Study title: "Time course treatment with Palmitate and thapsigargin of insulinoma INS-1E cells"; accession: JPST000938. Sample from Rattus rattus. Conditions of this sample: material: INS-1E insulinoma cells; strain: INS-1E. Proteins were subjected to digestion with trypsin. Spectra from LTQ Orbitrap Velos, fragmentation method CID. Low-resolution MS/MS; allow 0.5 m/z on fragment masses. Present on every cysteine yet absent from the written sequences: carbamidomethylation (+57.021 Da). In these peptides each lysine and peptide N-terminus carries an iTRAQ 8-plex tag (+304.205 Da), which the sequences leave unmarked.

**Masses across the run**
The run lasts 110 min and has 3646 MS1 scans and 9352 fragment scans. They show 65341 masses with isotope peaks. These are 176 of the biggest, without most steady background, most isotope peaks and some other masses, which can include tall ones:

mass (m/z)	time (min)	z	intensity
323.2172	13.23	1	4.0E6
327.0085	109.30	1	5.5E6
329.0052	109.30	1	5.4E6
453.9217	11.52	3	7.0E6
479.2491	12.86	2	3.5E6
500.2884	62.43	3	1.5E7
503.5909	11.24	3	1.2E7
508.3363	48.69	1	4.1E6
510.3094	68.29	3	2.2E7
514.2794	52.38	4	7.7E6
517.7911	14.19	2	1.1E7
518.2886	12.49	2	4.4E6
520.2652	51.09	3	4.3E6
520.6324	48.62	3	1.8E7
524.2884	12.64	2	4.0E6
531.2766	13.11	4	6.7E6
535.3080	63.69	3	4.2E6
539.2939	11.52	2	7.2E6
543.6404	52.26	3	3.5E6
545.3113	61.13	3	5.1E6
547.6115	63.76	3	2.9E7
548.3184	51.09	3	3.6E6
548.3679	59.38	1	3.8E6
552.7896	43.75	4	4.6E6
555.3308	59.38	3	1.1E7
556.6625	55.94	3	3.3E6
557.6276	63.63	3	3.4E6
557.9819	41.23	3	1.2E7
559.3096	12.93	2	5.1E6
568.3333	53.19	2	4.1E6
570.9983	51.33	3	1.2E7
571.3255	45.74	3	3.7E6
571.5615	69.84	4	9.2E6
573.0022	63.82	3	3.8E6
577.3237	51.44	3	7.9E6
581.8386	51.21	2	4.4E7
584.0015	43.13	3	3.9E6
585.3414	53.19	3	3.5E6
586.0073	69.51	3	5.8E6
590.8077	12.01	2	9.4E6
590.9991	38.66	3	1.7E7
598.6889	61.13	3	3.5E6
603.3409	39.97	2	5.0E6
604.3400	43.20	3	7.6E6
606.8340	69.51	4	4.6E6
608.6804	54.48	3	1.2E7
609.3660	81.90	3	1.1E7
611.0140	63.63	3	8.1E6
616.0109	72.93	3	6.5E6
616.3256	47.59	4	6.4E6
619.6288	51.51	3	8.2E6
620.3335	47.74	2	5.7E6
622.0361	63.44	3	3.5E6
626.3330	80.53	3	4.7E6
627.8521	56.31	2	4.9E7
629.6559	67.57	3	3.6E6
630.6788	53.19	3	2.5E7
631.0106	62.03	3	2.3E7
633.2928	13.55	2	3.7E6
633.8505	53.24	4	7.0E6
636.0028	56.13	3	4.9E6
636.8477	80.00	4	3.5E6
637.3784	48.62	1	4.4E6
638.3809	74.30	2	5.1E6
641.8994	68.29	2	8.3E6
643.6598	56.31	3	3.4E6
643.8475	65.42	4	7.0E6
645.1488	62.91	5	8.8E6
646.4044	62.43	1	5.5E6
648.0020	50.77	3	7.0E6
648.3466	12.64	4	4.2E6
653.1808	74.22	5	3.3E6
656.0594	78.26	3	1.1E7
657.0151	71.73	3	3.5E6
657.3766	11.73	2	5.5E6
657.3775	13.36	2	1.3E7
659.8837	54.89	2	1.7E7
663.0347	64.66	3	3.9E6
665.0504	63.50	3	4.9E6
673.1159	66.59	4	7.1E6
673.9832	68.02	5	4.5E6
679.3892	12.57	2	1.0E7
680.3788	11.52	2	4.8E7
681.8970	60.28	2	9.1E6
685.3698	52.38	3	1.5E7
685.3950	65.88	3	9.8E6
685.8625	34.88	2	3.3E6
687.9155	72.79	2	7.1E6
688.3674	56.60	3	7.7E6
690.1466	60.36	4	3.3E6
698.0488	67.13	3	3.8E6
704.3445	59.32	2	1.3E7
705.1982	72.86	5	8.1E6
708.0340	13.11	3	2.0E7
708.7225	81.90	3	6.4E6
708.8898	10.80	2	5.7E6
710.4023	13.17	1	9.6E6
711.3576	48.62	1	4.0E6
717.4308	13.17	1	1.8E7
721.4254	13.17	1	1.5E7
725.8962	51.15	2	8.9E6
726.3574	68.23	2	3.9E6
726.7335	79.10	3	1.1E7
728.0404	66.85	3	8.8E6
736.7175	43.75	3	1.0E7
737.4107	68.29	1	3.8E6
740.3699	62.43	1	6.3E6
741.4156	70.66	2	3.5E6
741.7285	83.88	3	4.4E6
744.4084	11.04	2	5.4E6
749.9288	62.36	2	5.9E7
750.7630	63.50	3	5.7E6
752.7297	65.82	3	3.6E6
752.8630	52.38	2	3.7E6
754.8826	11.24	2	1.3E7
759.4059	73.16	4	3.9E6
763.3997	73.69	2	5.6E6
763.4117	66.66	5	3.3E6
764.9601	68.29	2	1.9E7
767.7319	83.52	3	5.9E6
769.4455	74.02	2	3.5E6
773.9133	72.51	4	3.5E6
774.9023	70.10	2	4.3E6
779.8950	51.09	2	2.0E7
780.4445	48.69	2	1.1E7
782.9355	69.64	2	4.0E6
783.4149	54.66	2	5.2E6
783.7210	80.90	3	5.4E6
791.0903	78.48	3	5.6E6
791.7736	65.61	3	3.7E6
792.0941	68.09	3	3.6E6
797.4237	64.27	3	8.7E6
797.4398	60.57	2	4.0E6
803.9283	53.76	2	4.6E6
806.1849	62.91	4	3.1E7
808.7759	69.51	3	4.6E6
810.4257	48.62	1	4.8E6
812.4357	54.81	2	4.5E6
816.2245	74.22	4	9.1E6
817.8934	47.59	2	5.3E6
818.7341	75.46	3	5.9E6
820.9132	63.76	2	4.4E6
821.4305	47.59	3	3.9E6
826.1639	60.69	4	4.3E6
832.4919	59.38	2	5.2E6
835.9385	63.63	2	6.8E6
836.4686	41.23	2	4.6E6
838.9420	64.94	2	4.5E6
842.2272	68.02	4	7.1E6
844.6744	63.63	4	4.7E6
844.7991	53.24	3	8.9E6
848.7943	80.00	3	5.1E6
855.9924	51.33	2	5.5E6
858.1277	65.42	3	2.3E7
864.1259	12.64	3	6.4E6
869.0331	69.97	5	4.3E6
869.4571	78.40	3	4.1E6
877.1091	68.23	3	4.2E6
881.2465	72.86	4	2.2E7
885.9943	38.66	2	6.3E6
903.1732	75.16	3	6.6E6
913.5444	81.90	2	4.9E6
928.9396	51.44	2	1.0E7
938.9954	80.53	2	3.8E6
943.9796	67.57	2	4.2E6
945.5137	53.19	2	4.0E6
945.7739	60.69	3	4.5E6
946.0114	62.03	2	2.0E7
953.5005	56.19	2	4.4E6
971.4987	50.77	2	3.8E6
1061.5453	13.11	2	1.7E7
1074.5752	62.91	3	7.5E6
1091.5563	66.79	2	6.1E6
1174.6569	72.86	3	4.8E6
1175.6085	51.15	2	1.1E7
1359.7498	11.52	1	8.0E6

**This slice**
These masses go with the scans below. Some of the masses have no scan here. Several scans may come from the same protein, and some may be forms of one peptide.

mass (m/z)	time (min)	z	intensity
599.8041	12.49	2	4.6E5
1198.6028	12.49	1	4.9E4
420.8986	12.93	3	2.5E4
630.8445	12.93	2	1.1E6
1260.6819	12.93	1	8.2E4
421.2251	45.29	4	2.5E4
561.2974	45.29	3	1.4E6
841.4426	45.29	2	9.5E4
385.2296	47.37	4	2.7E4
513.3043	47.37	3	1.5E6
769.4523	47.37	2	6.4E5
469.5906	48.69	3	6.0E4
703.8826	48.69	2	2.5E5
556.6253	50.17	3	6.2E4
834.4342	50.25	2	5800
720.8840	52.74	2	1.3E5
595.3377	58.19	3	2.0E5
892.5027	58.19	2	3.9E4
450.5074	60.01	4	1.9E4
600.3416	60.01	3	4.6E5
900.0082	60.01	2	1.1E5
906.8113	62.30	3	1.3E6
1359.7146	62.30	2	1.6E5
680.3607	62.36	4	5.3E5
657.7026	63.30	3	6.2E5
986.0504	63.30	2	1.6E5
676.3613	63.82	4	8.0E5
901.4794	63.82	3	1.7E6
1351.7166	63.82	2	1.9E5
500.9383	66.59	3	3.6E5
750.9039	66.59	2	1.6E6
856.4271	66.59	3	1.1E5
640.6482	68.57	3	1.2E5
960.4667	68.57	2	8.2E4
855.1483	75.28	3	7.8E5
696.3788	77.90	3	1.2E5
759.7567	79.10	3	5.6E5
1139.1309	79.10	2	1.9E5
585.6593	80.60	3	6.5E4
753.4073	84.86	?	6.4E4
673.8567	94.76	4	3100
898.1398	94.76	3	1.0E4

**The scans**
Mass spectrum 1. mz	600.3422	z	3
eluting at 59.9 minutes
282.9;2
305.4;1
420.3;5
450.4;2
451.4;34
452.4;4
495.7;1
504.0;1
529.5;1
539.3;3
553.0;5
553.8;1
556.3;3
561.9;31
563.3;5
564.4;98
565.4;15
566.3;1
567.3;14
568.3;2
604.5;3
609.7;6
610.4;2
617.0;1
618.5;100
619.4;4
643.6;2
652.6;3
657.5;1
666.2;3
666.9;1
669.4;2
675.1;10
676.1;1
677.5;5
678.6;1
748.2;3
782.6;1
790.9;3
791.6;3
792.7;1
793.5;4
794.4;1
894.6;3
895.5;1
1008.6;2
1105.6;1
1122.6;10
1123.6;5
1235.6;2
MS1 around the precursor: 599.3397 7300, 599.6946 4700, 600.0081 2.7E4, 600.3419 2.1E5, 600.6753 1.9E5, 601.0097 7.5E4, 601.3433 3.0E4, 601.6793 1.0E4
Peaks accounted for: 451.4 [y1 +K], 564.4 [y2 +L], 282.9 [y2++], 677.5 [y3 +I], 791.6 [y4 +N], 420.3 [b1 +D], 567.3 [b2 +F], 793.5 [b4 +PE], 894.6 [b5 +T], 1008.6 [b6 +N], 1122.6 [b7 +N], 561.9 [b7++], 1235.6 [b8 +I], 618.5 [b8++], 675.1 [b9++ +L], 553.0 [b7-H2O++], 539.3 [a2], 452.4 [y1 iso1], 565.4 [y2 iso1], 678.6 [y3 iso1], 792.7 [y4 iso1], 794.4 [b4 iso1], 895.5 [b5 iso1], 1123.6 [b7 iso1]
Hits:
#1 DFPETNNILK (confidence 99%)
Source protein: GMP synthase [glutamine-hydrolyzing] (Gmps, Q4V7C6, Rattus norvegicus)

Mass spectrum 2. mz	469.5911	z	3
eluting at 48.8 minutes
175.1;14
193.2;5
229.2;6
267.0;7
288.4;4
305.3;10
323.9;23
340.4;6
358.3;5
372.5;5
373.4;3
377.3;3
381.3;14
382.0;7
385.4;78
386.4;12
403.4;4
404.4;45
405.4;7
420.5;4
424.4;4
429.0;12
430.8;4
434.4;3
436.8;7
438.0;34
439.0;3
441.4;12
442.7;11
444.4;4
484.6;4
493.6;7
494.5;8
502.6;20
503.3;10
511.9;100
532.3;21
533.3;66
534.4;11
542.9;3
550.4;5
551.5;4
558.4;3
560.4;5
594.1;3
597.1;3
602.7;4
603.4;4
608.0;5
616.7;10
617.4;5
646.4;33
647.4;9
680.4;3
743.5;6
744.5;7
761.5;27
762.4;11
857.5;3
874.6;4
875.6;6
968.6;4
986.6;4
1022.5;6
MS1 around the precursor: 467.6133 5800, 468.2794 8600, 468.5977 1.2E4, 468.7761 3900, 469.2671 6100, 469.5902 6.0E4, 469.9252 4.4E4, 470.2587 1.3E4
Peaks accounted for: 175.1 [y1 +R], 385.4 [y3 +PL], 532.3 [y4 +M[Oxidation]], 874.6 [y7 +LDN], 438.0 [y7++], 404.4 [b1 +V], 533.3 [b2 +E], 875.6 [b5 +LDN], 1022.5 [b6 +M[Oxidation]], 511.9 [b6++], 560.4 [b7++ +P], 616.7 [b8++ +L], 323.9 [y5++ or b3++], 381.3 [y6++ or b4++], 646.4 [b3 or y5], 761.5 [b4 or y6], 386.4 [y3 iso1], 405.4 [b1 iso1], 534.4 [b2 iso1]
Hits:
#1 VELDNM[Oxidation]PLR (confidence 99%)
Source protein: Non-POU domain-containing octamer-binding protein (Nono, Q5FVM4, Rattus norvegicus)

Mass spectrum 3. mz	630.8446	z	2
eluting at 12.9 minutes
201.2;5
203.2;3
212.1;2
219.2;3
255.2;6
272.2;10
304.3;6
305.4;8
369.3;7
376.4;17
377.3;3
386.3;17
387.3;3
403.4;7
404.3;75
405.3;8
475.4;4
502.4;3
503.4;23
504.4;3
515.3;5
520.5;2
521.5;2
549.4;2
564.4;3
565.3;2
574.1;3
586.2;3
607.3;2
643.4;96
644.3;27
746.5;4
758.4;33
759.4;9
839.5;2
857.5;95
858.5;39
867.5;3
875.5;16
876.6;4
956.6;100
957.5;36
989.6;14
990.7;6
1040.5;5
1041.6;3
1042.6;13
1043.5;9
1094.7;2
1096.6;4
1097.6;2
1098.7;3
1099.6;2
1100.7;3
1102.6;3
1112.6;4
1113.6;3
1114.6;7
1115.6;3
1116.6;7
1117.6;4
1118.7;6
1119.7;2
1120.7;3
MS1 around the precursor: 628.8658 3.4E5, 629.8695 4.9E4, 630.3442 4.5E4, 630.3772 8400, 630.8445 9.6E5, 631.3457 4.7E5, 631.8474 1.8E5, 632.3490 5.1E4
Peaks accounted for: 272.2 [y2 +PR], 386.3 [y3 +N], 515.3 [y4 +E], 643.4 [y5 +Q], 758.4 [y6 +D], 857.5 [y7 +V], 404.3 [b1 +V], 503.4 [b2 +V], 746.5 [b4 +DQ], 875.5 [b5 +E], 989.6 [b6 +N], 255.2 [y2-NH3], 369.3 [y3-NH3], 839.5 [y7-H2O], 376.4 [a1], 475.4 [a2], 387.3 [y3 iso1], 405.3 [b1 iso1], 504.4 [b2 iso1], 644.3 [y5 iso1], 759.4 [y6 iso1], 858.5 [y7 iso1], 876.6 [b5 iso1], 990.7 [b6 iso1]
Hits:
#1 VVDQENPR (confidence 99%)
Source protein: Vacuolar protein sorting 13 homolog A (Vps13a, A0A8I5ZVN0, Rattus norvegicus)

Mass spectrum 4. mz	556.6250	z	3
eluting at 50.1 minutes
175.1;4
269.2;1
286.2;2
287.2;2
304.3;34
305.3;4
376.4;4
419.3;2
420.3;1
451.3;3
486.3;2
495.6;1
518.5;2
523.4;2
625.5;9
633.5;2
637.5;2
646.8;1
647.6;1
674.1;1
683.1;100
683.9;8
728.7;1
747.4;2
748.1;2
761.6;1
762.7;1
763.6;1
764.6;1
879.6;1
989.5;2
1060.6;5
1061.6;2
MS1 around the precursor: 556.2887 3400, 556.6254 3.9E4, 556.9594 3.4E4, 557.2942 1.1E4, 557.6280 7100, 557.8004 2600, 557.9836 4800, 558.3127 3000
Peaks accounted for: 175.1 [y1 +R], 304.3 [y2 +E], 419.3 [y3 +D], 376.4 [b1 +A], 523.4 [b2 +F], 637.5 [b3 +N], 879.6 [b5 +IE], 518.5 [b6++ +R], 625.5 [b8++ +VD], 683.1 [b9++ +D], 747.4 [b10++ +E], 286.2 [y2-H2O], 287.2 [y2-NH3]
Hits:
#1 AFNIERVDDER (confidence 99%)
Source protein: NAD kinase 2, mitochondrial (Nadk2, Q1HCL7, Rattus norvegicus)

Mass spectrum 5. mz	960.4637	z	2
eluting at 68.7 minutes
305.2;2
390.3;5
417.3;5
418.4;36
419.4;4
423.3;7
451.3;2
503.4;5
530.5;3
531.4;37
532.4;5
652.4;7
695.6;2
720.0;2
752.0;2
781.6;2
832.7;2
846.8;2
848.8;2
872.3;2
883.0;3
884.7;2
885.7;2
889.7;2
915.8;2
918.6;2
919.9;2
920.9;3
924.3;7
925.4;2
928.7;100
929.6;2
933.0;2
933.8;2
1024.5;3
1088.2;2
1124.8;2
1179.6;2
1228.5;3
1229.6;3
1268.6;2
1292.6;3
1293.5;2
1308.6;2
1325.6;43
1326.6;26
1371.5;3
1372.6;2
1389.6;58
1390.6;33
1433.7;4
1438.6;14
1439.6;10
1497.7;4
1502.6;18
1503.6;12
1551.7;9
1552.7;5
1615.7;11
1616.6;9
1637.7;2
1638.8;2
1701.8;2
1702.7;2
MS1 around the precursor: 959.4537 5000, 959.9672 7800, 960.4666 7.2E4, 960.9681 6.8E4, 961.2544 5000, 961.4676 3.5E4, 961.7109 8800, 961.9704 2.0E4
Peaks accounted for: 423.3 [y3 +FTR], 652.4 [y6 +GGD], 1292.6 [y11], 1389.6 [y12 +P], 1502.6 [y13 +I], 752.0 [y13++], 418.4 [b1 +I], 531.4 [b2 +I], 1268.6 [b8], 1325.6 [b9 +G], 1497.7 [b11 +GD], 924.3 [y8-NH3], 1371.5 [y12-H2O], 390.3 [a1], 503.4 [a2], 419.4 [b1 iso1], 532.4 [b2 iso1], 925.4 [y8-NH3 iso1], 1293.5 [y11 iso1], 1326.6 [b9 iso1], 1390.6 [y12 iso1], 1503.6 [y13 iso1]
Hits:
#1 IIPGFM[Oxidation]CQ[Deamidated]GGDFTR (confidence 98%)
Source protein: Peptidyl-prolyl cis-trans isomerase A (Ppia, P10111, Rattus norvegicus)

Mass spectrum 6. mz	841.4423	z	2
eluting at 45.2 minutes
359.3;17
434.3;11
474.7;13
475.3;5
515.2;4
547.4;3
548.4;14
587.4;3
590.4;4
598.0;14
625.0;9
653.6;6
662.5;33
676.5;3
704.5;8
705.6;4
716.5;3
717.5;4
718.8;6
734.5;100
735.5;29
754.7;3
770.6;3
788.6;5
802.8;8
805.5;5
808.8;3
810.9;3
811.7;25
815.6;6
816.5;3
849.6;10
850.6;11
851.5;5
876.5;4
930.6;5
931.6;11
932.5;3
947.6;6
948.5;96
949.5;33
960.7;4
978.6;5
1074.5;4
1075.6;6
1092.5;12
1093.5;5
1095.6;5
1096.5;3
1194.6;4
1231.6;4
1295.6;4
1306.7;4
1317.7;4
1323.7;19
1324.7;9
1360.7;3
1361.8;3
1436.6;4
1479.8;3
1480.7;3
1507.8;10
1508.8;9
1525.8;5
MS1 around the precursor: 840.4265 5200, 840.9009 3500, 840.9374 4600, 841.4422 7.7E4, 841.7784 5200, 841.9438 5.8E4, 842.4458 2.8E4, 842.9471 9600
Peaks accounted for: 359.3 [y3 +IAR], 587.4 [y5 +VE], 734.5 [y6 +F], 849.6 [y7 +D], 978.6 [y8 +E], 1092.5 [y9 +N], 625.0 [y10++ +R], 434.3 [b1 +E], 590.4 [b2 +R], 704.5 [b3 +N], 948.5 [b5 +ED], 474.7 [b5++], 1095.6 [b6 +F], 548.4 [b6++], 1194.6 [b7 +V], 598.0 [b7++], 1323.7 [b8 +E], 662.5 [b8++], 1507.8 [b10 +IA], 716.5 [y6-H2O], 717.5 [y6-NH3], 960.7 [y8-H2O], 1074.5 [y9-H2O], 1075.6 [y9-NH3], 1231.6 [y10-NH3], 815.6 [b4-H2O], 930.6 [b5-H2O], 931.6 [b5-NH3], 1306.7 [b8-NH3], 676.5 [a3], 805.5 [a4], 1479.8 [a10], 705.6 [b3 iso1], 735.5 [y6 iso1], 932.5 [b5-NH3 iso1], 949.5 [b5 iso1], 1093.5 [y9 iso1], 1096.5 [b6 iso1], 1324.7 [b8 iso1], 1508.8 [b10 iso1]
Hits:
#1 ERNEDFVEIAR (confidence 99%)
Source protein: Synaptojanin-1 (Synj1, Q62910, Rattus norvegicus)

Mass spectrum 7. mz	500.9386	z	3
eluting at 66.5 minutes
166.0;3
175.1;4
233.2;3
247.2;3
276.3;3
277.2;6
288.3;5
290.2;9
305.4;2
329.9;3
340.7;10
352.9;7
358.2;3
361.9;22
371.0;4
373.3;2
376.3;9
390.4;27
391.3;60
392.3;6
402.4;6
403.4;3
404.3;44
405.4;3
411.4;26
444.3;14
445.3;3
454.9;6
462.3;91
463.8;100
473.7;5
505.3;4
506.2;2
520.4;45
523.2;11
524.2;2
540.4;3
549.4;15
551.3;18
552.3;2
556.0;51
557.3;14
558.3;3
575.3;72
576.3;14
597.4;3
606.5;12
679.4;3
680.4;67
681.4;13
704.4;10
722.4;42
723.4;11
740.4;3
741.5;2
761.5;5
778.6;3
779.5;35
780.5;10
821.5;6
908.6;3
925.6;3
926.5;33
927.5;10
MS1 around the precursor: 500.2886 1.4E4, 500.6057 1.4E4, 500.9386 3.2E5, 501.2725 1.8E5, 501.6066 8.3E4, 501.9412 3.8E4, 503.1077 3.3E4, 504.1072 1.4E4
Peaks accounted for: 175.1 [y1 +R], 290.2 [y2 +D], 391.3 [y3 +T], 462.3 [y4 +A], 575.3 [y5 +L], 288.3 [y5++], 722.4 [y6 +M[Oxidation]], 361.9 [y6++], 821.5 [y7 +V], 411.4 [y7++], 549.4 [y9++ +FE], 404.3 [b1 +V], 551.3 [b2 +F], 680.4 [b3 +E], 340.7 [b3++], 779.5 [b4 +V], 390.4 [b4++], 926.5 [b5 +M[Oxidation]], 463.8 [b5++], 520.4 [b6++ +L], 556.0 [b7++ +A], 606.5 [b8++ +T], 373.3 [y3-H2O], 444.3 [y4-H2O], 557.3 [y5-H2O], 704.4 [y6-H2O], 761.5 [b4-H2O], 376.3 [a1], 392.3 [y3 iso1], 405.4 [b1 iso1], 445.3 [y4-H2O iso1], 552.3 [b2 iso1], 576.3 [y5 iso1], 681.4 [b3 iso1], 723.4 [y6 iso1], 780.5 [b4 iso1], 927.5 [b5 iso1]
Hits:
#1 VFEVM[Oxidation]LATDR (confidence 99%)
Source protein: Protein-L-isoaspartate(D-aspartate) O-methyltransferase (Pcmt1, P22062, Rattus norvegicus)

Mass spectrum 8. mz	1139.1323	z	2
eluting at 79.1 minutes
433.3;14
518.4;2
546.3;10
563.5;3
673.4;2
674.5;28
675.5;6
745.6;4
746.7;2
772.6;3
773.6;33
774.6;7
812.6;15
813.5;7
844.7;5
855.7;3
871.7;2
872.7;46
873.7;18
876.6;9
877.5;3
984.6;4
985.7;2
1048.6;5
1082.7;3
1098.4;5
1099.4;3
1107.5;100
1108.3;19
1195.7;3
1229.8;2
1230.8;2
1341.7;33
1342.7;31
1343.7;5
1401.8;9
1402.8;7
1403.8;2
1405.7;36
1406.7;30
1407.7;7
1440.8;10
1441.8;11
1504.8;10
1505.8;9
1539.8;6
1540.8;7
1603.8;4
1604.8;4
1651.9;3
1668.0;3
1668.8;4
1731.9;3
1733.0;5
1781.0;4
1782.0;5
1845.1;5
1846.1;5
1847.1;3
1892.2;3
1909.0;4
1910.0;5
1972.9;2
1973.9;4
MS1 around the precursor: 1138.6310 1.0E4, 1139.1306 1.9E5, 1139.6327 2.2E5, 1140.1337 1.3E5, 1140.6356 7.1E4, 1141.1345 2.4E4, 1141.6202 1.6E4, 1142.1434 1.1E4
Peaks accounted for: 876.6 [y7], 1048.6 [y9 +GD], 1195.7 [y10 +F], 1405.7 [y12 +PL], 1504.8 [y13 +V], 1603.8 [y14 +V], 1731.9 [y15 +Q], 1845.1 [y16 +L], 433.3 [b1 +Q], 546.3 [b2 +L], 674.5 [b3 +Q], 773.6 [b4 +V], 872.7 [b5 +V], 1082.7 [b7 +PL], 1229.8 [b8 +F], 1401.8 [b10 +GD], 855.7 [b5-NH3], 518.4 [a2], 745.6 [a4], 844.7 [a5], 675.5 [b3 iso1], 774.6 [b4 iso1], 873.7 [b5 iso1], 877.5 [y7 iso1], 1230.8 [b8 iso1], 1402.8 [b10 iso1], 1406.7 [y12 iso1], 1505.8 [y13 iso1], 1604.8 [y14 iso1], 1846.1 [y16 iso1]
Hits:
#1 QLQVVPLFGDM[Oxidation]QIELAR (confidence 99%)
Source protein: Cytoplasmic FMR1-interacting protein (Cyfip2, A0A0G2JT63, Rattus norvegicus)

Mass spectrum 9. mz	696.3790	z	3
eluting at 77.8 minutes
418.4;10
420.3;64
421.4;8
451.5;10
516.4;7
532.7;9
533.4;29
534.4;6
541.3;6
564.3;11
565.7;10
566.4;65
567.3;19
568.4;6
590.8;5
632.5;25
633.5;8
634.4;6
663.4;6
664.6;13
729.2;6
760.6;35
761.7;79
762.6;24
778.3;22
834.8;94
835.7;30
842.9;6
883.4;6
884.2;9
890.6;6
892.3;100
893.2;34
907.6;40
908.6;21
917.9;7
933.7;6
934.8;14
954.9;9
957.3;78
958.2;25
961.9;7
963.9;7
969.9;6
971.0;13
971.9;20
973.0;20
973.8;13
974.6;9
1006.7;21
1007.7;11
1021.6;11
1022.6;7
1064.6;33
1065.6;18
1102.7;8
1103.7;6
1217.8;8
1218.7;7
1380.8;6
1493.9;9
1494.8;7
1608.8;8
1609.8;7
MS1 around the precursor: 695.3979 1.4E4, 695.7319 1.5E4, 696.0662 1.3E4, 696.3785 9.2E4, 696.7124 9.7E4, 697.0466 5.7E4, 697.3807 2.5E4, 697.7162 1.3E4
Peaks accounted for: 566.4 [y4], 541.3 [y8++], 590.8 [y9++ +V], 664.6 [y10++ +F], 778.3 [y12++ +VQ], 834.8 [y13++ +I], 420.3 [b1 +D], 533.4 [b2 +I], 632.5 [b3 +V], 760.6 [b4 +Q], 907.6 [b5 +F], 1006.7 [b6 +V], 761.7 [b10++], 842.9 [b11++ +Y], 957.3 [b13++ +ID], 663.4 [y5-H2O], 1064.6 [y8-NH3], 516.4 [b2-NH3], 421.4 [b1 iso1], 534.4 [b2 iso1], 567.3 [y4 iso1], 633.5 [b3 iso1], 908.6 [b5 iso1], 1007.7 [b6 iso1], 1065.6 [y8-NH3 iso1]
Hits:
#1 DIVQFVPFRDYIDR (confidence 99%)
Source protein: Copine-8 (Cpne8, B5DEX3, Rattus norvegicus)

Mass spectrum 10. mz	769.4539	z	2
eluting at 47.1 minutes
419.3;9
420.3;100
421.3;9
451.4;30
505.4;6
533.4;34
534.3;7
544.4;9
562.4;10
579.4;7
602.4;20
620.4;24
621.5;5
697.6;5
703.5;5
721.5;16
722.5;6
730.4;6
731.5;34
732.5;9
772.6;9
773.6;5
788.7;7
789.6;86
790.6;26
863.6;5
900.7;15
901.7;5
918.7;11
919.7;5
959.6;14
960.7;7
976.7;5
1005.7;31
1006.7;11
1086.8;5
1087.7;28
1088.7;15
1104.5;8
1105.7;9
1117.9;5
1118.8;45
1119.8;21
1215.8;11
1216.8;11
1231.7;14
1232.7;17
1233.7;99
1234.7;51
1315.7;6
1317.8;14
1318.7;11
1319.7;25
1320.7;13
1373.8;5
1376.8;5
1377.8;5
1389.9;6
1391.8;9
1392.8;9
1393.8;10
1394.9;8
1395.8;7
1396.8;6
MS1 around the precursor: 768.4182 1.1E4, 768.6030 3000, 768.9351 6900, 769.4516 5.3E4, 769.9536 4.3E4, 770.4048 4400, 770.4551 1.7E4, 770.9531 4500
Peaks accounted for: 451.4 [y1 +K], 579.4 [y2 +Q], 789.6 [y4 +PL], 918.7 [y5 +E], 1005.7 [y6 +S], 1118.8 [y7 +L], 420.3 [b1 +D], 533.4 [b2 +L], 620.4 [b3 +S], 959.6 [b6 +EPL], 1087.7 [b7 +Q], 562.4 [y2-NH3], 772.6 [y4-NH3], 900.7 [y5-H2O], 602.4 [b3-H2O], 731.5 [b4-H2O], 505.4 [a2], 721.5 [a4], 421.3 [b1 iso1], 534.3 [b2 iso1], 621.5 [b3 iso1], 732.5 [b4-H2O iso1], 773.6 [y4-NH3 iso1], 790.6 [y4 iso1], 919.7 [y5 iso1], 960.7 [b6 iso1], 1006.7 [y6 iso1], 1088.7 [b7 iso1], 1119.8 [y7 iso1]
Hits:
#1 DLSEPLQK (confidence 99%)
Source protein: Bcl2-like 13 (Bcl2l13, A0A8I6ABQ2, Rattus norvegicus)

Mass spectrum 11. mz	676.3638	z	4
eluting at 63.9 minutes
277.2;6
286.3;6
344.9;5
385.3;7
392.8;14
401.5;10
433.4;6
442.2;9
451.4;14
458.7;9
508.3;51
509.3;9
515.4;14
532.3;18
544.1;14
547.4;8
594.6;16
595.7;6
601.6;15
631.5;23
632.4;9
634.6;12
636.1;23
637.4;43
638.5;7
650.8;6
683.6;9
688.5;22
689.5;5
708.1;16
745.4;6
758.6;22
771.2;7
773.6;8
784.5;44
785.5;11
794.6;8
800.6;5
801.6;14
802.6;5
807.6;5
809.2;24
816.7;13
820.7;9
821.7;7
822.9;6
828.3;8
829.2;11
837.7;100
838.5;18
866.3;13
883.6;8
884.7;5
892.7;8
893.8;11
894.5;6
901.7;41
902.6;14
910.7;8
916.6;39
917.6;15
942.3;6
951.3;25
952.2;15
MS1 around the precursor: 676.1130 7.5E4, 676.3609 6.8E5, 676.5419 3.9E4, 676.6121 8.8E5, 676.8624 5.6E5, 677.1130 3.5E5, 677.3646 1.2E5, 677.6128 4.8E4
Peaks accounted for: 451.4 [y1 +K], 508.3 [y2 +G], 637.4 [y3 +E], 784.5 [y4 +M[Oxidation]], 392.8 [y4++], 883.6 [y5 +V], 708.1 [y10++], 758.6 [y11++ +T], 809.2 [y12++ +T], 837.7 [y13++ +G], 532.3 [b3 +GAV], 631.5 [b4 +V], 688.5 [b5 +G], 801.6 [b6 +I], 916.6 [b7 +D], 594.6 [b10++ +LGT], 745.4 [b13++ +TNS], 910.7 [b16++ +CVA], 636.1 [b11-H2O++], 816.7 [b14-H2O++], 901.7 [b16-H2O++], 773.6 [a6], 509.3 [y2 iso1], 632.4 [b4 iso1], 638.5 [y3 iso1], 689.5 [b5 iso1], 785.5 [y4 iso1], 802.6 [b6 iso1], 884.7 [y5 iso1], 917.6 [b7 iso1]
Hits:
#1 GAVVGIDLGTTNSCVAVM[Oxidation]EGK (confidence 99%)
Source protein: Stress-70 protein, mitochondrial (Hspa9, P48721, Rattus norvegicus)

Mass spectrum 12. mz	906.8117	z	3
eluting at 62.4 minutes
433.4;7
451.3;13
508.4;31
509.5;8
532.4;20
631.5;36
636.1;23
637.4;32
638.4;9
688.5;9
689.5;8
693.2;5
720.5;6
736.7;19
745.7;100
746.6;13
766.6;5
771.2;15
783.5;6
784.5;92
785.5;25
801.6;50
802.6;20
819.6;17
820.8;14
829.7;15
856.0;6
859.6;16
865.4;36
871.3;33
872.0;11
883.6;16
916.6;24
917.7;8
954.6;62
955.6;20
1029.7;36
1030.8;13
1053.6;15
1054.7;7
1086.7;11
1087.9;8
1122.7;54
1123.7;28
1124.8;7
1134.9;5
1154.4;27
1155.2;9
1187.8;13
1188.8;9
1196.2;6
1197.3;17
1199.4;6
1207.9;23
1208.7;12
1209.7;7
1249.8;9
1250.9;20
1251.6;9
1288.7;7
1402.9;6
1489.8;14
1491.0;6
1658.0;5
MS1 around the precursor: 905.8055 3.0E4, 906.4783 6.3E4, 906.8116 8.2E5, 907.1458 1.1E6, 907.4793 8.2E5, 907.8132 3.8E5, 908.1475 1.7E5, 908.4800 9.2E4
Compared with scan 11, the neutral mass is about 15.99 Da heavier. Shared peaks include that scan's b4, b5, b6, b7, b13++, y1, y2 and y3. Moved by the same mass, divided by the ion's charge: that scan's y11++ to 766.6.
Peaks accounted for: 451.3 [y1 +K], 508.4 [y2 +G], 637.4 [y3 +E], 766.6 [y11++], 532.4 [b3 +GAV], 631.5 [b4 +V], 688.5 [b5 +G], 801.6 [b6 +I], 916.6 [b7 +D], 1029.7 [b8 +L], 1086.7 [b9 +G], 1187.8 [b10 +T], 1288.7 [b11 +T], 1402.9 [b12 +N], 1489.8 [b13 +S], 745.7 [b13++], 636.1 [b11-H2O++], 736.7 [b13-H2O++], 509.5 [y2 iso1], 638.4 [y3 iso1], 802.6 [b6 iso1], 917.7 [b7 iso1], 1030.8 [b8 iso1], 1087.9 [b9 iso1], 1188.8 [b10 iso1], 1491.0 [b13 iso1]
Hits:
#1 GAVVGIDLGTTNSCVAVM[Dioxidation]EGK (confidence 85%)
#2 something unlisted (confidence 15%)
Source protein: Stress-70 protein, mitochondrial (Hspa9, P48721, Rattus norvegicus)

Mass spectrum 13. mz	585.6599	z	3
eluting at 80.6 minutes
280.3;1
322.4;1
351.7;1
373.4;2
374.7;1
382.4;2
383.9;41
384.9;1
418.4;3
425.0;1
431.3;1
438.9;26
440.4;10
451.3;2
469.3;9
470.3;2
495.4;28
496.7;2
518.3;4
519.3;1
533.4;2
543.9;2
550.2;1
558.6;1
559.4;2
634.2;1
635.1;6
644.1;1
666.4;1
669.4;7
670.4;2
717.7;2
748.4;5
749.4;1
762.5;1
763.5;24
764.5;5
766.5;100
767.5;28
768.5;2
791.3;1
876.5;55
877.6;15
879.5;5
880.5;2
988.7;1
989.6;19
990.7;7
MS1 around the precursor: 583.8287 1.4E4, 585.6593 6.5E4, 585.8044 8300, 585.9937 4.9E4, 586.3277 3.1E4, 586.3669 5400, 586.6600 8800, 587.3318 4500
Peaks accounted for: 469.3 [y3 +FM[Oxidation]R], 766.5 [y6 +PSL], 383.9 [y6++], 879.5 [y7 +L], 440.4 [y7++], 418.4 [b1 +I], 533.4 [b2 +D], 763.5 [b4 +TE], 382.4 [b4++], 876.5 [b5 +I], 438.9 [b5++], 989.6 [b6 +L], 495.4 [b6++], 451.3 [y3-H2O], 748.4 [y6-H2O], 635.1 [b9-H2O++], 470.3 [y3 iso1], 749.4 [y6-H2O iso1], 764.5 [b4 iso1], 767.5 [y6 iso1], 877.6 [b5 iso1], 880.5 [y7 iso1], 990.7 [b6 iso1]
Hits:
#1 IDTEILPSLFM[Oxidation]R (confidence 99%)
Source protein: Mediator of RNA polymerase II transcription subunit 16 (Med16, A6K8V2, Rattus norvegicus)

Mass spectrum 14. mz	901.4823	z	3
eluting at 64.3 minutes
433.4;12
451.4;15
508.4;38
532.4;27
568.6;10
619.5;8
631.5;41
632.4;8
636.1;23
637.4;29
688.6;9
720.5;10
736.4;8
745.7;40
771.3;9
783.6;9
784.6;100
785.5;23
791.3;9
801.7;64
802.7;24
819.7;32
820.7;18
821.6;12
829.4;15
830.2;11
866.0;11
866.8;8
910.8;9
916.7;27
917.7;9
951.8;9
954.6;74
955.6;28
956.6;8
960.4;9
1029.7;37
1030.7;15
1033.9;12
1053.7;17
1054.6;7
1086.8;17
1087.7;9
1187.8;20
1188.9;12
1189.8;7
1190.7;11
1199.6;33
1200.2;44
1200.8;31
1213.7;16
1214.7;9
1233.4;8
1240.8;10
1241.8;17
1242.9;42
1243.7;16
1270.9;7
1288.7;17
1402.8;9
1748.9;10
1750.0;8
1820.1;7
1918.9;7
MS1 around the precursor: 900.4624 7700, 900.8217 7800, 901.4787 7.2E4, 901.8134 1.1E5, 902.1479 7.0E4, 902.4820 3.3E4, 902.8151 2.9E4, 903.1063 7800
Same neutral mass as scan 11, at another charge and at about the same time. The peaks in common include that scan's b6, b7, b13++, b16++, y1, y2, y3 and y4.
Peaks accounted for: 451.4 [y1 +K], 508.4 [y2 +G], 637.4 [y3 +E], 784.6 [y4 +M[Oxidation]], 954.6 [y6 +AV], 1053.7 [y7 +V], 1213.7 [y8 +C], 951.8 [y15++], 433.4 [b2 +GA], 532.4 [b3 +V], 631.5 [b4 +V], 688.6 [b5 +G], 801.7 [b6 +I], 916.7 [b7 +D], 1029.7 [b8 +L], 1086.8 [b9 +G], 1187.8 [b10 +T], 1288.7 [b11 +T], 1402.8 [b12 +N], 745.7 [b13++ +S], 1748.9 [b15 +CV], 1820.1 [b16 +A], 910.8 [b16++], 960.4 [b17++ +V], 1033.9 [b18++ +M[Oxidation]], 619.5 [y3-H2O], 783.6 [b6-H2O], 1270.9 [b11-H2O], 636.1 [b11-H2O++], 736.4 [b13-H2O++], 866.0 [b15-H2O++], 632.4 [b4 iso1], 785.5 [y4 iso1], 802.7 [b6 iso1], 917.7 [b7 iso1], 955.6 [y6 iso1], 1030.7 [b8 iso1], 1054.6 [y7 iso1], 1087.7 [b9 iso1], 1188.9 [b10 iso1], 1214.7 [y8 iso1], 1750.0 [b15 iso1]
Hits:
#1 GAVVGIDLGTTNSCVAVM[Oxidation]EGK (confidence 99%)
Source protein: Stress-70 protein, mitochondrial (Hspa9, P48721, Rattus norvegicus)

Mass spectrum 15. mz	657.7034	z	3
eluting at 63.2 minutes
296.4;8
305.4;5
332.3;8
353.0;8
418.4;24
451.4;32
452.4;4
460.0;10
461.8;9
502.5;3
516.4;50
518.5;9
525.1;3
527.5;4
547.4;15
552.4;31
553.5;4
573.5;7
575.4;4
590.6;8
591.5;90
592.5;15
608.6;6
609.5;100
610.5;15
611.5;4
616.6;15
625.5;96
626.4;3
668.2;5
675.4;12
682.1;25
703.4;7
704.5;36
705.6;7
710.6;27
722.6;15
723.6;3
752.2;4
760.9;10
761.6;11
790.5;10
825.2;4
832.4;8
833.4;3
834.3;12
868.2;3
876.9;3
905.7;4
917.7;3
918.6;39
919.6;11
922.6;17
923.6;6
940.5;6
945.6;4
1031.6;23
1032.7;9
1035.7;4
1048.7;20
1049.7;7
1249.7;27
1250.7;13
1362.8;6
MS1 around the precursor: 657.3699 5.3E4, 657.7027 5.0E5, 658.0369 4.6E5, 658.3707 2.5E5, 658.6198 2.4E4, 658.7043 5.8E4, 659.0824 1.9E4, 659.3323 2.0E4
Peaks accounted for: 451.4 [y1 +K], 552.4 [y2 +T], 609.5 [y3 +G], 305.4 [y3++], 722.6 [y4 +I], 940.5 [y5 +W[Dioxidation]], 527.5 [y6++ +L], 591.5 [y7++ +Q], 418.4 [b1 +L], 547.4 [b2 +E], 675.4 [b3 +Q], 790.5 [b4 +D], 918.6 [b5 +Q], 460.0 [b5++], 1031.6 [b6 +L], 516.4 [b6++], 1249.7 [b7 +W[Dioxidation]], 625.5 [b7++], 1362.8 [b8 +I], 682.1 [b8++], 710.6 [b9++ +G], 760.9 [b10++ +T], 922.6 [y5-H2O], 461.8 [y5-H2O++], 1035.7 [y6-H2O], 518.5 [y6-H2O++], 616.6 [b7-H2O++], 452.4 [y1 iso1], 553.5 [y2 iso1], 610.5 [y3 iso1], 723.6 [y4 iso1], 919.6 [b5 iso1], 1032.7 [b6 iso1], 1250.7 [b7 iso1]
Hits:
#1 LEQDQLW[Dioxidation]IGTK (confidence 90%)
Source protein: Ubiquitin domain-containing protein UBFD1 (Ubfd1, A6I8V8, Rattus norvegicus)

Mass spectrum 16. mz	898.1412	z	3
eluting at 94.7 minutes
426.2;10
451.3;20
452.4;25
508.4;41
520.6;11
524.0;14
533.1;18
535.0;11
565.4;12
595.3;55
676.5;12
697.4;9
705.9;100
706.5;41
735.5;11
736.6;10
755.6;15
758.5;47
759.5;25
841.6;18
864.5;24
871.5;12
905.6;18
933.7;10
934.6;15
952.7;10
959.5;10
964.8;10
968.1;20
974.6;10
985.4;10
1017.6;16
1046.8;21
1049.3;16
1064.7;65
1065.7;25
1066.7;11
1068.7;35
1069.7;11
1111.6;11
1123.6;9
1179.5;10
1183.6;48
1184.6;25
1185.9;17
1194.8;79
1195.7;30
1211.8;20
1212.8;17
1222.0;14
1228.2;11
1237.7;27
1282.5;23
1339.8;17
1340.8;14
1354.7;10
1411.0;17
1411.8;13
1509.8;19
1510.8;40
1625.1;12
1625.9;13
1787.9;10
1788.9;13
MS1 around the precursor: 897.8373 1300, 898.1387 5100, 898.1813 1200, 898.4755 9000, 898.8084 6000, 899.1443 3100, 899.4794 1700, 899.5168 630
Peaks accounted for: 451.3 [y1 +K], 508.4 [y2 +G], 595.3 [y3 +S], 758.5 [y4 +Y], 905.6 [y5 +M[Oxidation]], 1068.7 [y6 +Y], 535.0 [y6++], 1183.6 [y7 +D], 1282.5 [y8 +V], 871.5 [y12++], 452.4 [b1 +F], 565.4 [b2 +I], 735.5 [b4 +GL], 864.5 [b5 +E], 1211.8 [b8 +SIF], 1339.8 [b9 +Q], 1411.0 [b10 +A], 705.9 [b10++], 1509.8 [b11 +V], 755.6 [b11++], 1625.1 [b12 +D], 1787.9 [b13 +Y], 968.1 [b14++ +M[Oxidation]], 933.7 [b6-H2O], 1064.7 [b7 or y16++], 759.5 [y4 iso1], 1069.7 [y6 iso1], 1184.6 [y7 iso1], 1212.8 [b8 iso1], 1340.8 [b9 iso1], 1411.8 [b10 iso1], 1788.9 [b13 iso1]
Hits:
#1 FIGLESIFQAVDYM[Oxidation]YSGK (confidence 99%)
Source protein: 15-oxoprostaglandin 13-reductase (Ptgr3, D4A264, Rattus norvegicus)

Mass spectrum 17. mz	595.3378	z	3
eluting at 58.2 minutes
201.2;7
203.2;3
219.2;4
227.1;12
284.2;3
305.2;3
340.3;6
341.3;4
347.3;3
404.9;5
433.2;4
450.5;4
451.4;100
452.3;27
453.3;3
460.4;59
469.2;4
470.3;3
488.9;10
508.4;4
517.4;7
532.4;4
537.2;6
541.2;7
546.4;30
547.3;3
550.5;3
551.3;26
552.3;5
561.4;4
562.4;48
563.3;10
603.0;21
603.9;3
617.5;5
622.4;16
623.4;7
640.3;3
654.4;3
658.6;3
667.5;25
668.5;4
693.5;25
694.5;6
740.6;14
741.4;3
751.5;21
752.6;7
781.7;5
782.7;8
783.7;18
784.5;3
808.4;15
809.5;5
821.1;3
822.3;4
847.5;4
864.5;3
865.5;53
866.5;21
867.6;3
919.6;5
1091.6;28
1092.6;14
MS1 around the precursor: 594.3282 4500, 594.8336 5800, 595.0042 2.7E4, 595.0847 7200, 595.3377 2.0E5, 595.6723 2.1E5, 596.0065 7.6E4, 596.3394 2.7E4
Peaks accounted for: 451.4 [y1 +K], 693.5 [y3 +LE], 347.3 [y3++], 919.6 [y5 +PE], 460.4 [y5++], 488.9 [y6++ +G], 517.4 [y7++ +G], 617.5 [y9++ +AE], 551.3 [b2 +FV], 622.4 [b3 +A], 751.5 [b4 +E], 808.4 [b5 +G], 404.9 [b5++], 865.5 [b6 +G], 1091.6 [b8 +PE], 546.4 [b8++], 603.0 [b9++ +L], 667.5 [b10++ +E], 562.4 [y2-H2O], 847.5 [b6-H2O], 552.3 [b2 iso1], 623.4 [b3 iso1], 694.5 [y3 iso1], 752.6 [b4 iso1], 809.5 [b5 iso1], 866.5 [b6 iso1], 1092.6 [b8 iso1]
Hits:
#1 FVAEGGPELEK (confidence 99%)
Source protein: SURP and G-patch domain-containing protein 1 (Sugp1, Q68FU8, Rattus norvegicus)

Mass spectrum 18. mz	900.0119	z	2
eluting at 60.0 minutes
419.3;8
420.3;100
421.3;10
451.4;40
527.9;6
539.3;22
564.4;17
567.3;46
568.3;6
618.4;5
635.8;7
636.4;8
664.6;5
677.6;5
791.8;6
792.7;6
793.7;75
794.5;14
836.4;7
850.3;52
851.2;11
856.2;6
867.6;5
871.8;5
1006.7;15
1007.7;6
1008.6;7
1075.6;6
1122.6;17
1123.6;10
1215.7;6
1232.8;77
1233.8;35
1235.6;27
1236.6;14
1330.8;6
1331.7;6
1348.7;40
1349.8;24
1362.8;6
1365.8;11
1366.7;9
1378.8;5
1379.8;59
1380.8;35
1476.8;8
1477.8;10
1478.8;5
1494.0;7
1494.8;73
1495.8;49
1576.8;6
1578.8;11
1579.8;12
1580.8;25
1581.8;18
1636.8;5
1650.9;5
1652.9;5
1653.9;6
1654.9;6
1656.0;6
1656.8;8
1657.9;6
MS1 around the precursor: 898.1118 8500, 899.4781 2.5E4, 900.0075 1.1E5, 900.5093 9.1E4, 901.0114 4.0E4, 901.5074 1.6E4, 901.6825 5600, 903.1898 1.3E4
Same neutral mass as scan 1, at another charge and at about the same time. Shared peaks include scan 1's b2, b6, b7, b8, y1, y2, y3 and y4.
Peaks accounted for: 451.4 [y1 +K], 564.4 [y2 +L], 677.6 [y3 +I], 791.8 [y4 +N], 1006.7 [y6 +TN], 1232.8 [y8 +PE], 1379.8 [y9 +F], 420.3 [b1 +D], 567.3 [b2 +F], 664.6 [b3 +P], 1008.6 [b6 +ETN], 1122.6 [b7 +N], 1235.6 [b8 +I], 1348.7 [b9 +L], 1215.7 [y8-NH3], 1362.8 [y9-NH3], 1330.8 [b9-H2O], 539.3 [a2], 636.4 [a3], 421.3 [b1 iso1], 568.3 [b2 iso1], 1007.7 [y6 iso1], 1123.6 [b7 iso1], 1233.8 [y8 iso1], 1236.6 [b8 iso1], 1349.8 [b9 iso1], 1380.8 [y9 iso1]
Hits:
#1 DFPETNNILK (confidence 99%)
Source protein: GMP synthase [glutamine-hydrolyzing] (Gmps, Q4V7C6, Rattus norvegicus)

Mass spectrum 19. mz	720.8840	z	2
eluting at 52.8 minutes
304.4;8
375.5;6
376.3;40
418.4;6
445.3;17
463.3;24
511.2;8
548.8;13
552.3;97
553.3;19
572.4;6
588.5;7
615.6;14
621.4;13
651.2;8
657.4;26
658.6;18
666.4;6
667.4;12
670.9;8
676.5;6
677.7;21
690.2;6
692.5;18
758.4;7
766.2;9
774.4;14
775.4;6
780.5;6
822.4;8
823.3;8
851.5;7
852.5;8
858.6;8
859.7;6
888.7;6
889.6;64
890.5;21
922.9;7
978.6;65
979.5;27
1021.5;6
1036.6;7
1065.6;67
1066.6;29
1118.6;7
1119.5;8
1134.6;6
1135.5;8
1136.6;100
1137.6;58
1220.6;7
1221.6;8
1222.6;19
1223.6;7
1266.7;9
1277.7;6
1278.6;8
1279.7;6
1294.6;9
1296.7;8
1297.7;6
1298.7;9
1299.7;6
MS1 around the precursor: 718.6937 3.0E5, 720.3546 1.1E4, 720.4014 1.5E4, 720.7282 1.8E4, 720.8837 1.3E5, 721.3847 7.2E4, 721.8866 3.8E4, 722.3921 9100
Peaks accounted for: 552.3 [y4], 667.4 [y5 +D], 780.5 [y6 +L], 978.6 [y8 +PT], 1065.6 [y9 +S], 376.3 [b1 +A], 463.3 [b2 +S], 774.4 [b5 +PTL], 889.6 [b6 +D], 1036.6 [b7 +F], 1266.7 [b9 +TE], 445.3 [b2-H2O], 553.3 [y4 iso1], 775.4 [b5 iso1], 890.5 [b6 iso1], 979.5 [y8 iso1], 1066.6 [y9 iso1]
Hits:
#1 ASPTLDFTER (confidence 99%)
Source protein: Synaptojanin-1 (Synj1, Q62910, Rattus norvegicus)

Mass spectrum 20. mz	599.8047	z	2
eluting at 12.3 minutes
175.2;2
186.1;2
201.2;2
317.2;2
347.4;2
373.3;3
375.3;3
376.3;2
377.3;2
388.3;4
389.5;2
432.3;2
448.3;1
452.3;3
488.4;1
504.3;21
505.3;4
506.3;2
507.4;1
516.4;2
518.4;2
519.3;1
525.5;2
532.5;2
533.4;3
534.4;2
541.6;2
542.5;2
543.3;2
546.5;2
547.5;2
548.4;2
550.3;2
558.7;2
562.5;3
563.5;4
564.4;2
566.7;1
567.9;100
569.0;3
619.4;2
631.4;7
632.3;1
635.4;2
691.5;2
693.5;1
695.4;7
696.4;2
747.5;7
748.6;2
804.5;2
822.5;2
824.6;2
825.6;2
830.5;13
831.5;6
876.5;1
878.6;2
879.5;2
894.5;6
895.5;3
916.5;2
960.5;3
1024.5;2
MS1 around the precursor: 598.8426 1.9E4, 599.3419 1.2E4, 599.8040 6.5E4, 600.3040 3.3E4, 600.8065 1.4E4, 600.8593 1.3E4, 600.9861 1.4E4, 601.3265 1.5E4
Peaks accounted for: 375.3 [y3 +AER], 504.3 [y4 +E], 619.4 [y5 +D], 747.5 [y6 +Q], 452.3 [b1 +F], 695.4 [b3 +QD], 895.5 [b5 +EA], 1024.5 [b6 +E], 562.5 [b2-H2O], 505.3 [y4 iso1], 696.4 [b3 iso1], 748.6 [y6 iso1]
Hits:
#1 FQDEAER (confidence 90%)
Source protein: Lebercilin (Lca5, Q5U2Y9, Rattus norvegicus)

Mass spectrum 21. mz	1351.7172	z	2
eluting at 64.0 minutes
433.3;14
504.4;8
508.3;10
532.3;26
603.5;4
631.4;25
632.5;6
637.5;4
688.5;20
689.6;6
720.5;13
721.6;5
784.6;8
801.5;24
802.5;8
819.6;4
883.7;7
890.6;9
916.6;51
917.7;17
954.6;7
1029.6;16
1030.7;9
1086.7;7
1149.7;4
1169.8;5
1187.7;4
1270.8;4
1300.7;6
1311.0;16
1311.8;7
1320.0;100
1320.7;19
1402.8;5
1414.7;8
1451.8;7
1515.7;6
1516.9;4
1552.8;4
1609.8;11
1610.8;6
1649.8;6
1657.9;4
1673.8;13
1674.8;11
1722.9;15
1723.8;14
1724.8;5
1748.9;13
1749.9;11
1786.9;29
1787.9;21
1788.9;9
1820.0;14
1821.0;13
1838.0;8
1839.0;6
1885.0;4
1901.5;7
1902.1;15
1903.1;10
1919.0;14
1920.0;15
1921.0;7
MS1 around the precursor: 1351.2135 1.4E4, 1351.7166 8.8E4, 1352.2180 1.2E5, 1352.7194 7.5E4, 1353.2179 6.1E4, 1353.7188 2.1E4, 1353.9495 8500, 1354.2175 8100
The same neutral mass as scan 14, at another charge and at about the same time. Recurring here: that scan's b9, b10, b12, b15, b16, y2, y3 and y6.
Peaks accounted for: 508.3 [y2 +GK], 637.5 [y3 +E], 883.7 [y5 +VM[Oxidation]], 954.6 [y6 +A], 1300.7 [y9 +SCV], 1414.7 [y10 +N], 1515.7 [y11 +T], 1673.8 [y13 +GT], 1786.9 [y14 +L], 532.3 [b3 +GAV], 631.4 [b4 +V], 688.5 [b5 +G], 801.5 [b6 +I], 916.6 [b7 +D], 1029.6 [b8 +L], 1086.7 [b9 +G], 1187.7 [b10 +T], 1402.8 [b12 +TN], 1649.8 [b14 +SC], 1748.9 [b15 +V], 1820.0 [b16 +A], 1919.0 [b17 +V], 1885.0 [y15-NH3], 1169.8 [b10-H2O], 1270.8 [b11-H2O], 504.4 [a3], 603.5 [a4], 433.3 [b2 or y1-H2O], 784.6 [y4 or b6-NH3], 1902.1 [y15 or b17-NH3], 632.5 [b4 iso1], 689.6 [b5 iso1], 802.5 [b6 iso1], 917.7 [b7 iso1], 1030.7 [b8 iso1], 1516.9 [y11 iso1], 1674.8 [y13 iso1], 1749.9 [b15 iso1], 1787.9 [y14 iso1], 1821.0 [b16 iso1], 1920.0 [b17 iso1]
Hits:
#1 GAVVGIDLGTTNSCVAVM[Oxidation]EGK (confidence 99%)
Source protein: Stress-70 protein, mitochondrial (Hspa9, P48721, Rattus norvegicus)

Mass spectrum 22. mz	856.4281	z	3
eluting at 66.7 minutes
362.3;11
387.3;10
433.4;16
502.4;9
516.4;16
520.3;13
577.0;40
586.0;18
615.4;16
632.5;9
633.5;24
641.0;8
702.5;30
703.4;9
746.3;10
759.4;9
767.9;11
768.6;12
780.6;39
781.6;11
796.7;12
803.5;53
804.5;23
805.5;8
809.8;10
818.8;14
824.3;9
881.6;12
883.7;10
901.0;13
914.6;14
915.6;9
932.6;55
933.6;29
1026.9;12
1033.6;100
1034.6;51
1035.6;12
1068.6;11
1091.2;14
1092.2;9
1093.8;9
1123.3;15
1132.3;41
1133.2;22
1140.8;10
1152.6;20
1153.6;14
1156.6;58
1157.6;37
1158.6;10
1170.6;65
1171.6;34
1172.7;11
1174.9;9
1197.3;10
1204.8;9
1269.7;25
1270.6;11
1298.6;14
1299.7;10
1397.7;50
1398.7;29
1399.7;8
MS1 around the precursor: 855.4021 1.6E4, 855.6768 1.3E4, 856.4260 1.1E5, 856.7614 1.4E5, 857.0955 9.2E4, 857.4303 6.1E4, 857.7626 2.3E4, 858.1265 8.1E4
Peaks accounted for: 387.3 [y3 +VLR], 516.4 [y4 +E], 702.5 [y6 +GE], 803.5 [y7 +T], 932.6 [y8 +E], 1033.6 [y9 +T], 1170.6 [y10 +H], 586.0 [y10++], 1298.6 [y11 +Q], 362.3 [b1 +G], 433.4 [b2 +A], 520.3 [b3 +S], 633.5 [b4 +L], 780.6 [b5 +F], 881.6 [b6 +T], 1156.6 [b8 +CD], 1269.7 [b9 +L], 1397.7 [b10 +Q], 767.9 [b11++ +H], 818.8 [b12++ +T], 1026.9 [b16++], 1091.2 [b17++ +E], 1140.8 [b18++ +V], 1197.3 [b19++ +L], 1152.6 [y10-H2O], 577.0 [y10-H2O++], 641.0 [y11-H2O++], 502.4 [b3-H2O], 615.4 [b4-H2O], 703.4 [y6 iso1], 781.6 [b5 iso1], 804.5 [y7 iso1], 1034.6 [y9 iso1], 1153.6 [y10-H2O iso1], 1157.6 [b8 iso1], 1171.6 [y10 iso1], 1270.6 [b9 iso1], 1299.7 [y11 iso1], 1398.7 [b10 iso1]
Hits:
#1 GASLFTCDLQHTETGEEVLR (confidence 99%)
Source protein: VPS39 subunit of HOPS complex (Vps39, A0A0G2KA50, Rattus norvegicus)

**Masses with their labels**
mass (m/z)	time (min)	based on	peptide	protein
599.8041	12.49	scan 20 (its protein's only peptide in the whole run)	FQDEAER	Lca5 (rests on one peptide)
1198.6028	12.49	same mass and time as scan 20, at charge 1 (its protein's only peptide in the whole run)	FQDEAER	Lca5 (rests on one peptide)
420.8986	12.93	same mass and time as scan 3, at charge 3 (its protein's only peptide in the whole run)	VVDQENPR	Vps13a (rests on one peptide)
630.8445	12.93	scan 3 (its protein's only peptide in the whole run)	VVDQENPR	Vps13a (rests on one peptide)
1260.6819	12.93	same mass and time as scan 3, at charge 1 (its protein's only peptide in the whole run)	VVDQENPR	Vps13a (rests on one peptide)
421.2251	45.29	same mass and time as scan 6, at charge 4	ERNEDFVEIAR	Synj1
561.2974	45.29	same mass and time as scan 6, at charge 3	ERNEDFVEIAR	Synj1
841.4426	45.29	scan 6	ERNEDFVEIAR	Synj1
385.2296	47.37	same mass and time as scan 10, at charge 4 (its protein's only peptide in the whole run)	DLSEPLQK	Bcl2l13 (rests on one peptide)
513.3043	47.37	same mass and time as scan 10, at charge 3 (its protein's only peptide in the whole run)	DLSEPLQK	Bcl2l13 (rests on one peptide)
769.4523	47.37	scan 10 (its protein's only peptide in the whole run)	DLSEPLQK	Bcl2l13 (rests on one peptide)
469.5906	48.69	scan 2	VELDNM[Oxidation]PLR	Nono
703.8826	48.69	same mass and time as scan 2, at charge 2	VELDNM[Oxidation]PLR	Nono
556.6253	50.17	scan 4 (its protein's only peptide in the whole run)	AFNIERVDDER	Nadk2 (rests on one peptide)
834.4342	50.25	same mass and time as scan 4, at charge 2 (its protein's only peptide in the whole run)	AFNIERVDDER	Nadk2 (rests on one peptide)
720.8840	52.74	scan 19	ASPTLDFTER	Synj1
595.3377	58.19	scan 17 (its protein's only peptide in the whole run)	FVAEGGPELEK	Sugp1 (rests on one peptide)
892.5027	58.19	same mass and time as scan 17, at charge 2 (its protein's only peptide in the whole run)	FVAEGGPELEK	Sugp1 (rests on one peptide)
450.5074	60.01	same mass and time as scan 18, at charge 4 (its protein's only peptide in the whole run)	DFPETNNILK	Gmps (rests on one peptide)
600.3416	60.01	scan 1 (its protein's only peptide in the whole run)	DFPETNNILK	Gmps (rests on one peptide)
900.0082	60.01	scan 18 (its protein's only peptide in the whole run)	DFPETNNILK	Gmps (rests on one peptide)
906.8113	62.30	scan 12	GAVVGIDLGTTNSCVAVM[Dioxidation]EGK	Hspa9
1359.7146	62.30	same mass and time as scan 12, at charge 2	GAVVGIDLGTTNSCVAVM[Dioxidation]EGK	Hspa9
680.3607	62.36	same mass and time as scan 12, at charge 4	GAVVGIDLGTTNSCVAVM[Dioxidation]EGK	Hspa9
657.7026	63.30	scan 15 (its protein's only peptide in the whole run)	LEQDQLW[Dioxidation]IGTK	Ubfd1 (rests on one peptide)
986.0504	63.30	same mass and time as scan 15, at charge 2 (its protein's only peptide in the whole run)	LEQDQLW[Dioxidation]IGTK	Ubfd1 (rests on one peptide)
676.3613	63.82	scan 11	GAVVGIDLGTTNSCVAVM[Oxidation]EGK	Hspa9
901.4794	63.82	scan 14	GAVVGIDLGTTNSCVAVM[Oxidation]EGK	Hspa9
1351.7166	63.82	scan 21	GAVVGIDLGTTNSCVAVM[Oxidation]EGK	Hspa9
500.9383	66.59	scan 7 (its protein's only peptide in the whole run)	VFEVM[Oxidation]LATDR	Pcmt1 (rests on one peptide)
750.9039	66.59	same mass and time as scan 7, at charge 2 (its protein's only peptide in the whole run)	VFEVM[Oxidation]LATDR	Pcmt1 (rests on one peptide)
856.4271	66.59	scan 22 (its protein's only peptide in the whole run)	GASLFTCDLQHTETGEEVLR	Vps39 (rests on one peptide)
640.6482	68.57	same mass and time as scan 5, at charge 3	IIPGFM[Oxidation]CQ[Deamidated]GGDFTR	Ppia
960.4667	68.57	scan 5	IIPGFM[Oxidation]CQ[Deamidated]GGDFTR	Ppia
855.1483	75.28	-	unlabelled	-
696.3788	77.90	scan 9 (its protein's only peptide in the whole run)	DIVQFVPFRDYIDR	Cpne8 (rests on one peptide)
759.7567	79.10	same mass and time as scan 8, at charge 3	QLQVVPLFGDM[Oxidation]QIELAR	Cyfip2
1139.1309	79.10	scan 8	QLQVVPLFGDM[Oxidation]QIELAR	Cyfip2
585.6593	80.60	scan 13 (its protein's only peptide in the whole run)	IDTEILPSLFM[Oxidation]R	Med16 (rests on one peptide)
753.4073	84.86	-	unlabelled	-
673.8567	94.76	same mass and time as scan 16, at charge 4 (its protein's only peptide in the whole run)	FIGLESIFQAVDYM[Oxidation]YSGK	Ptgr3 (rests on one peptide)
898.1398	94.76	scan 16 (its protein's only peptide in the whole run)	FIGLESIFQAVDYM[Oxidation]YSGK	Ptgr3 (rests on one peptide)

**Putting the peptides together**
- Scans 6 and 19: 2 peptides of Synaptojanin-1 (Synj1, Q62910, Rattus norvegicus). These scans cover residues 699-709 and 1565-1574 of its 1574 residues.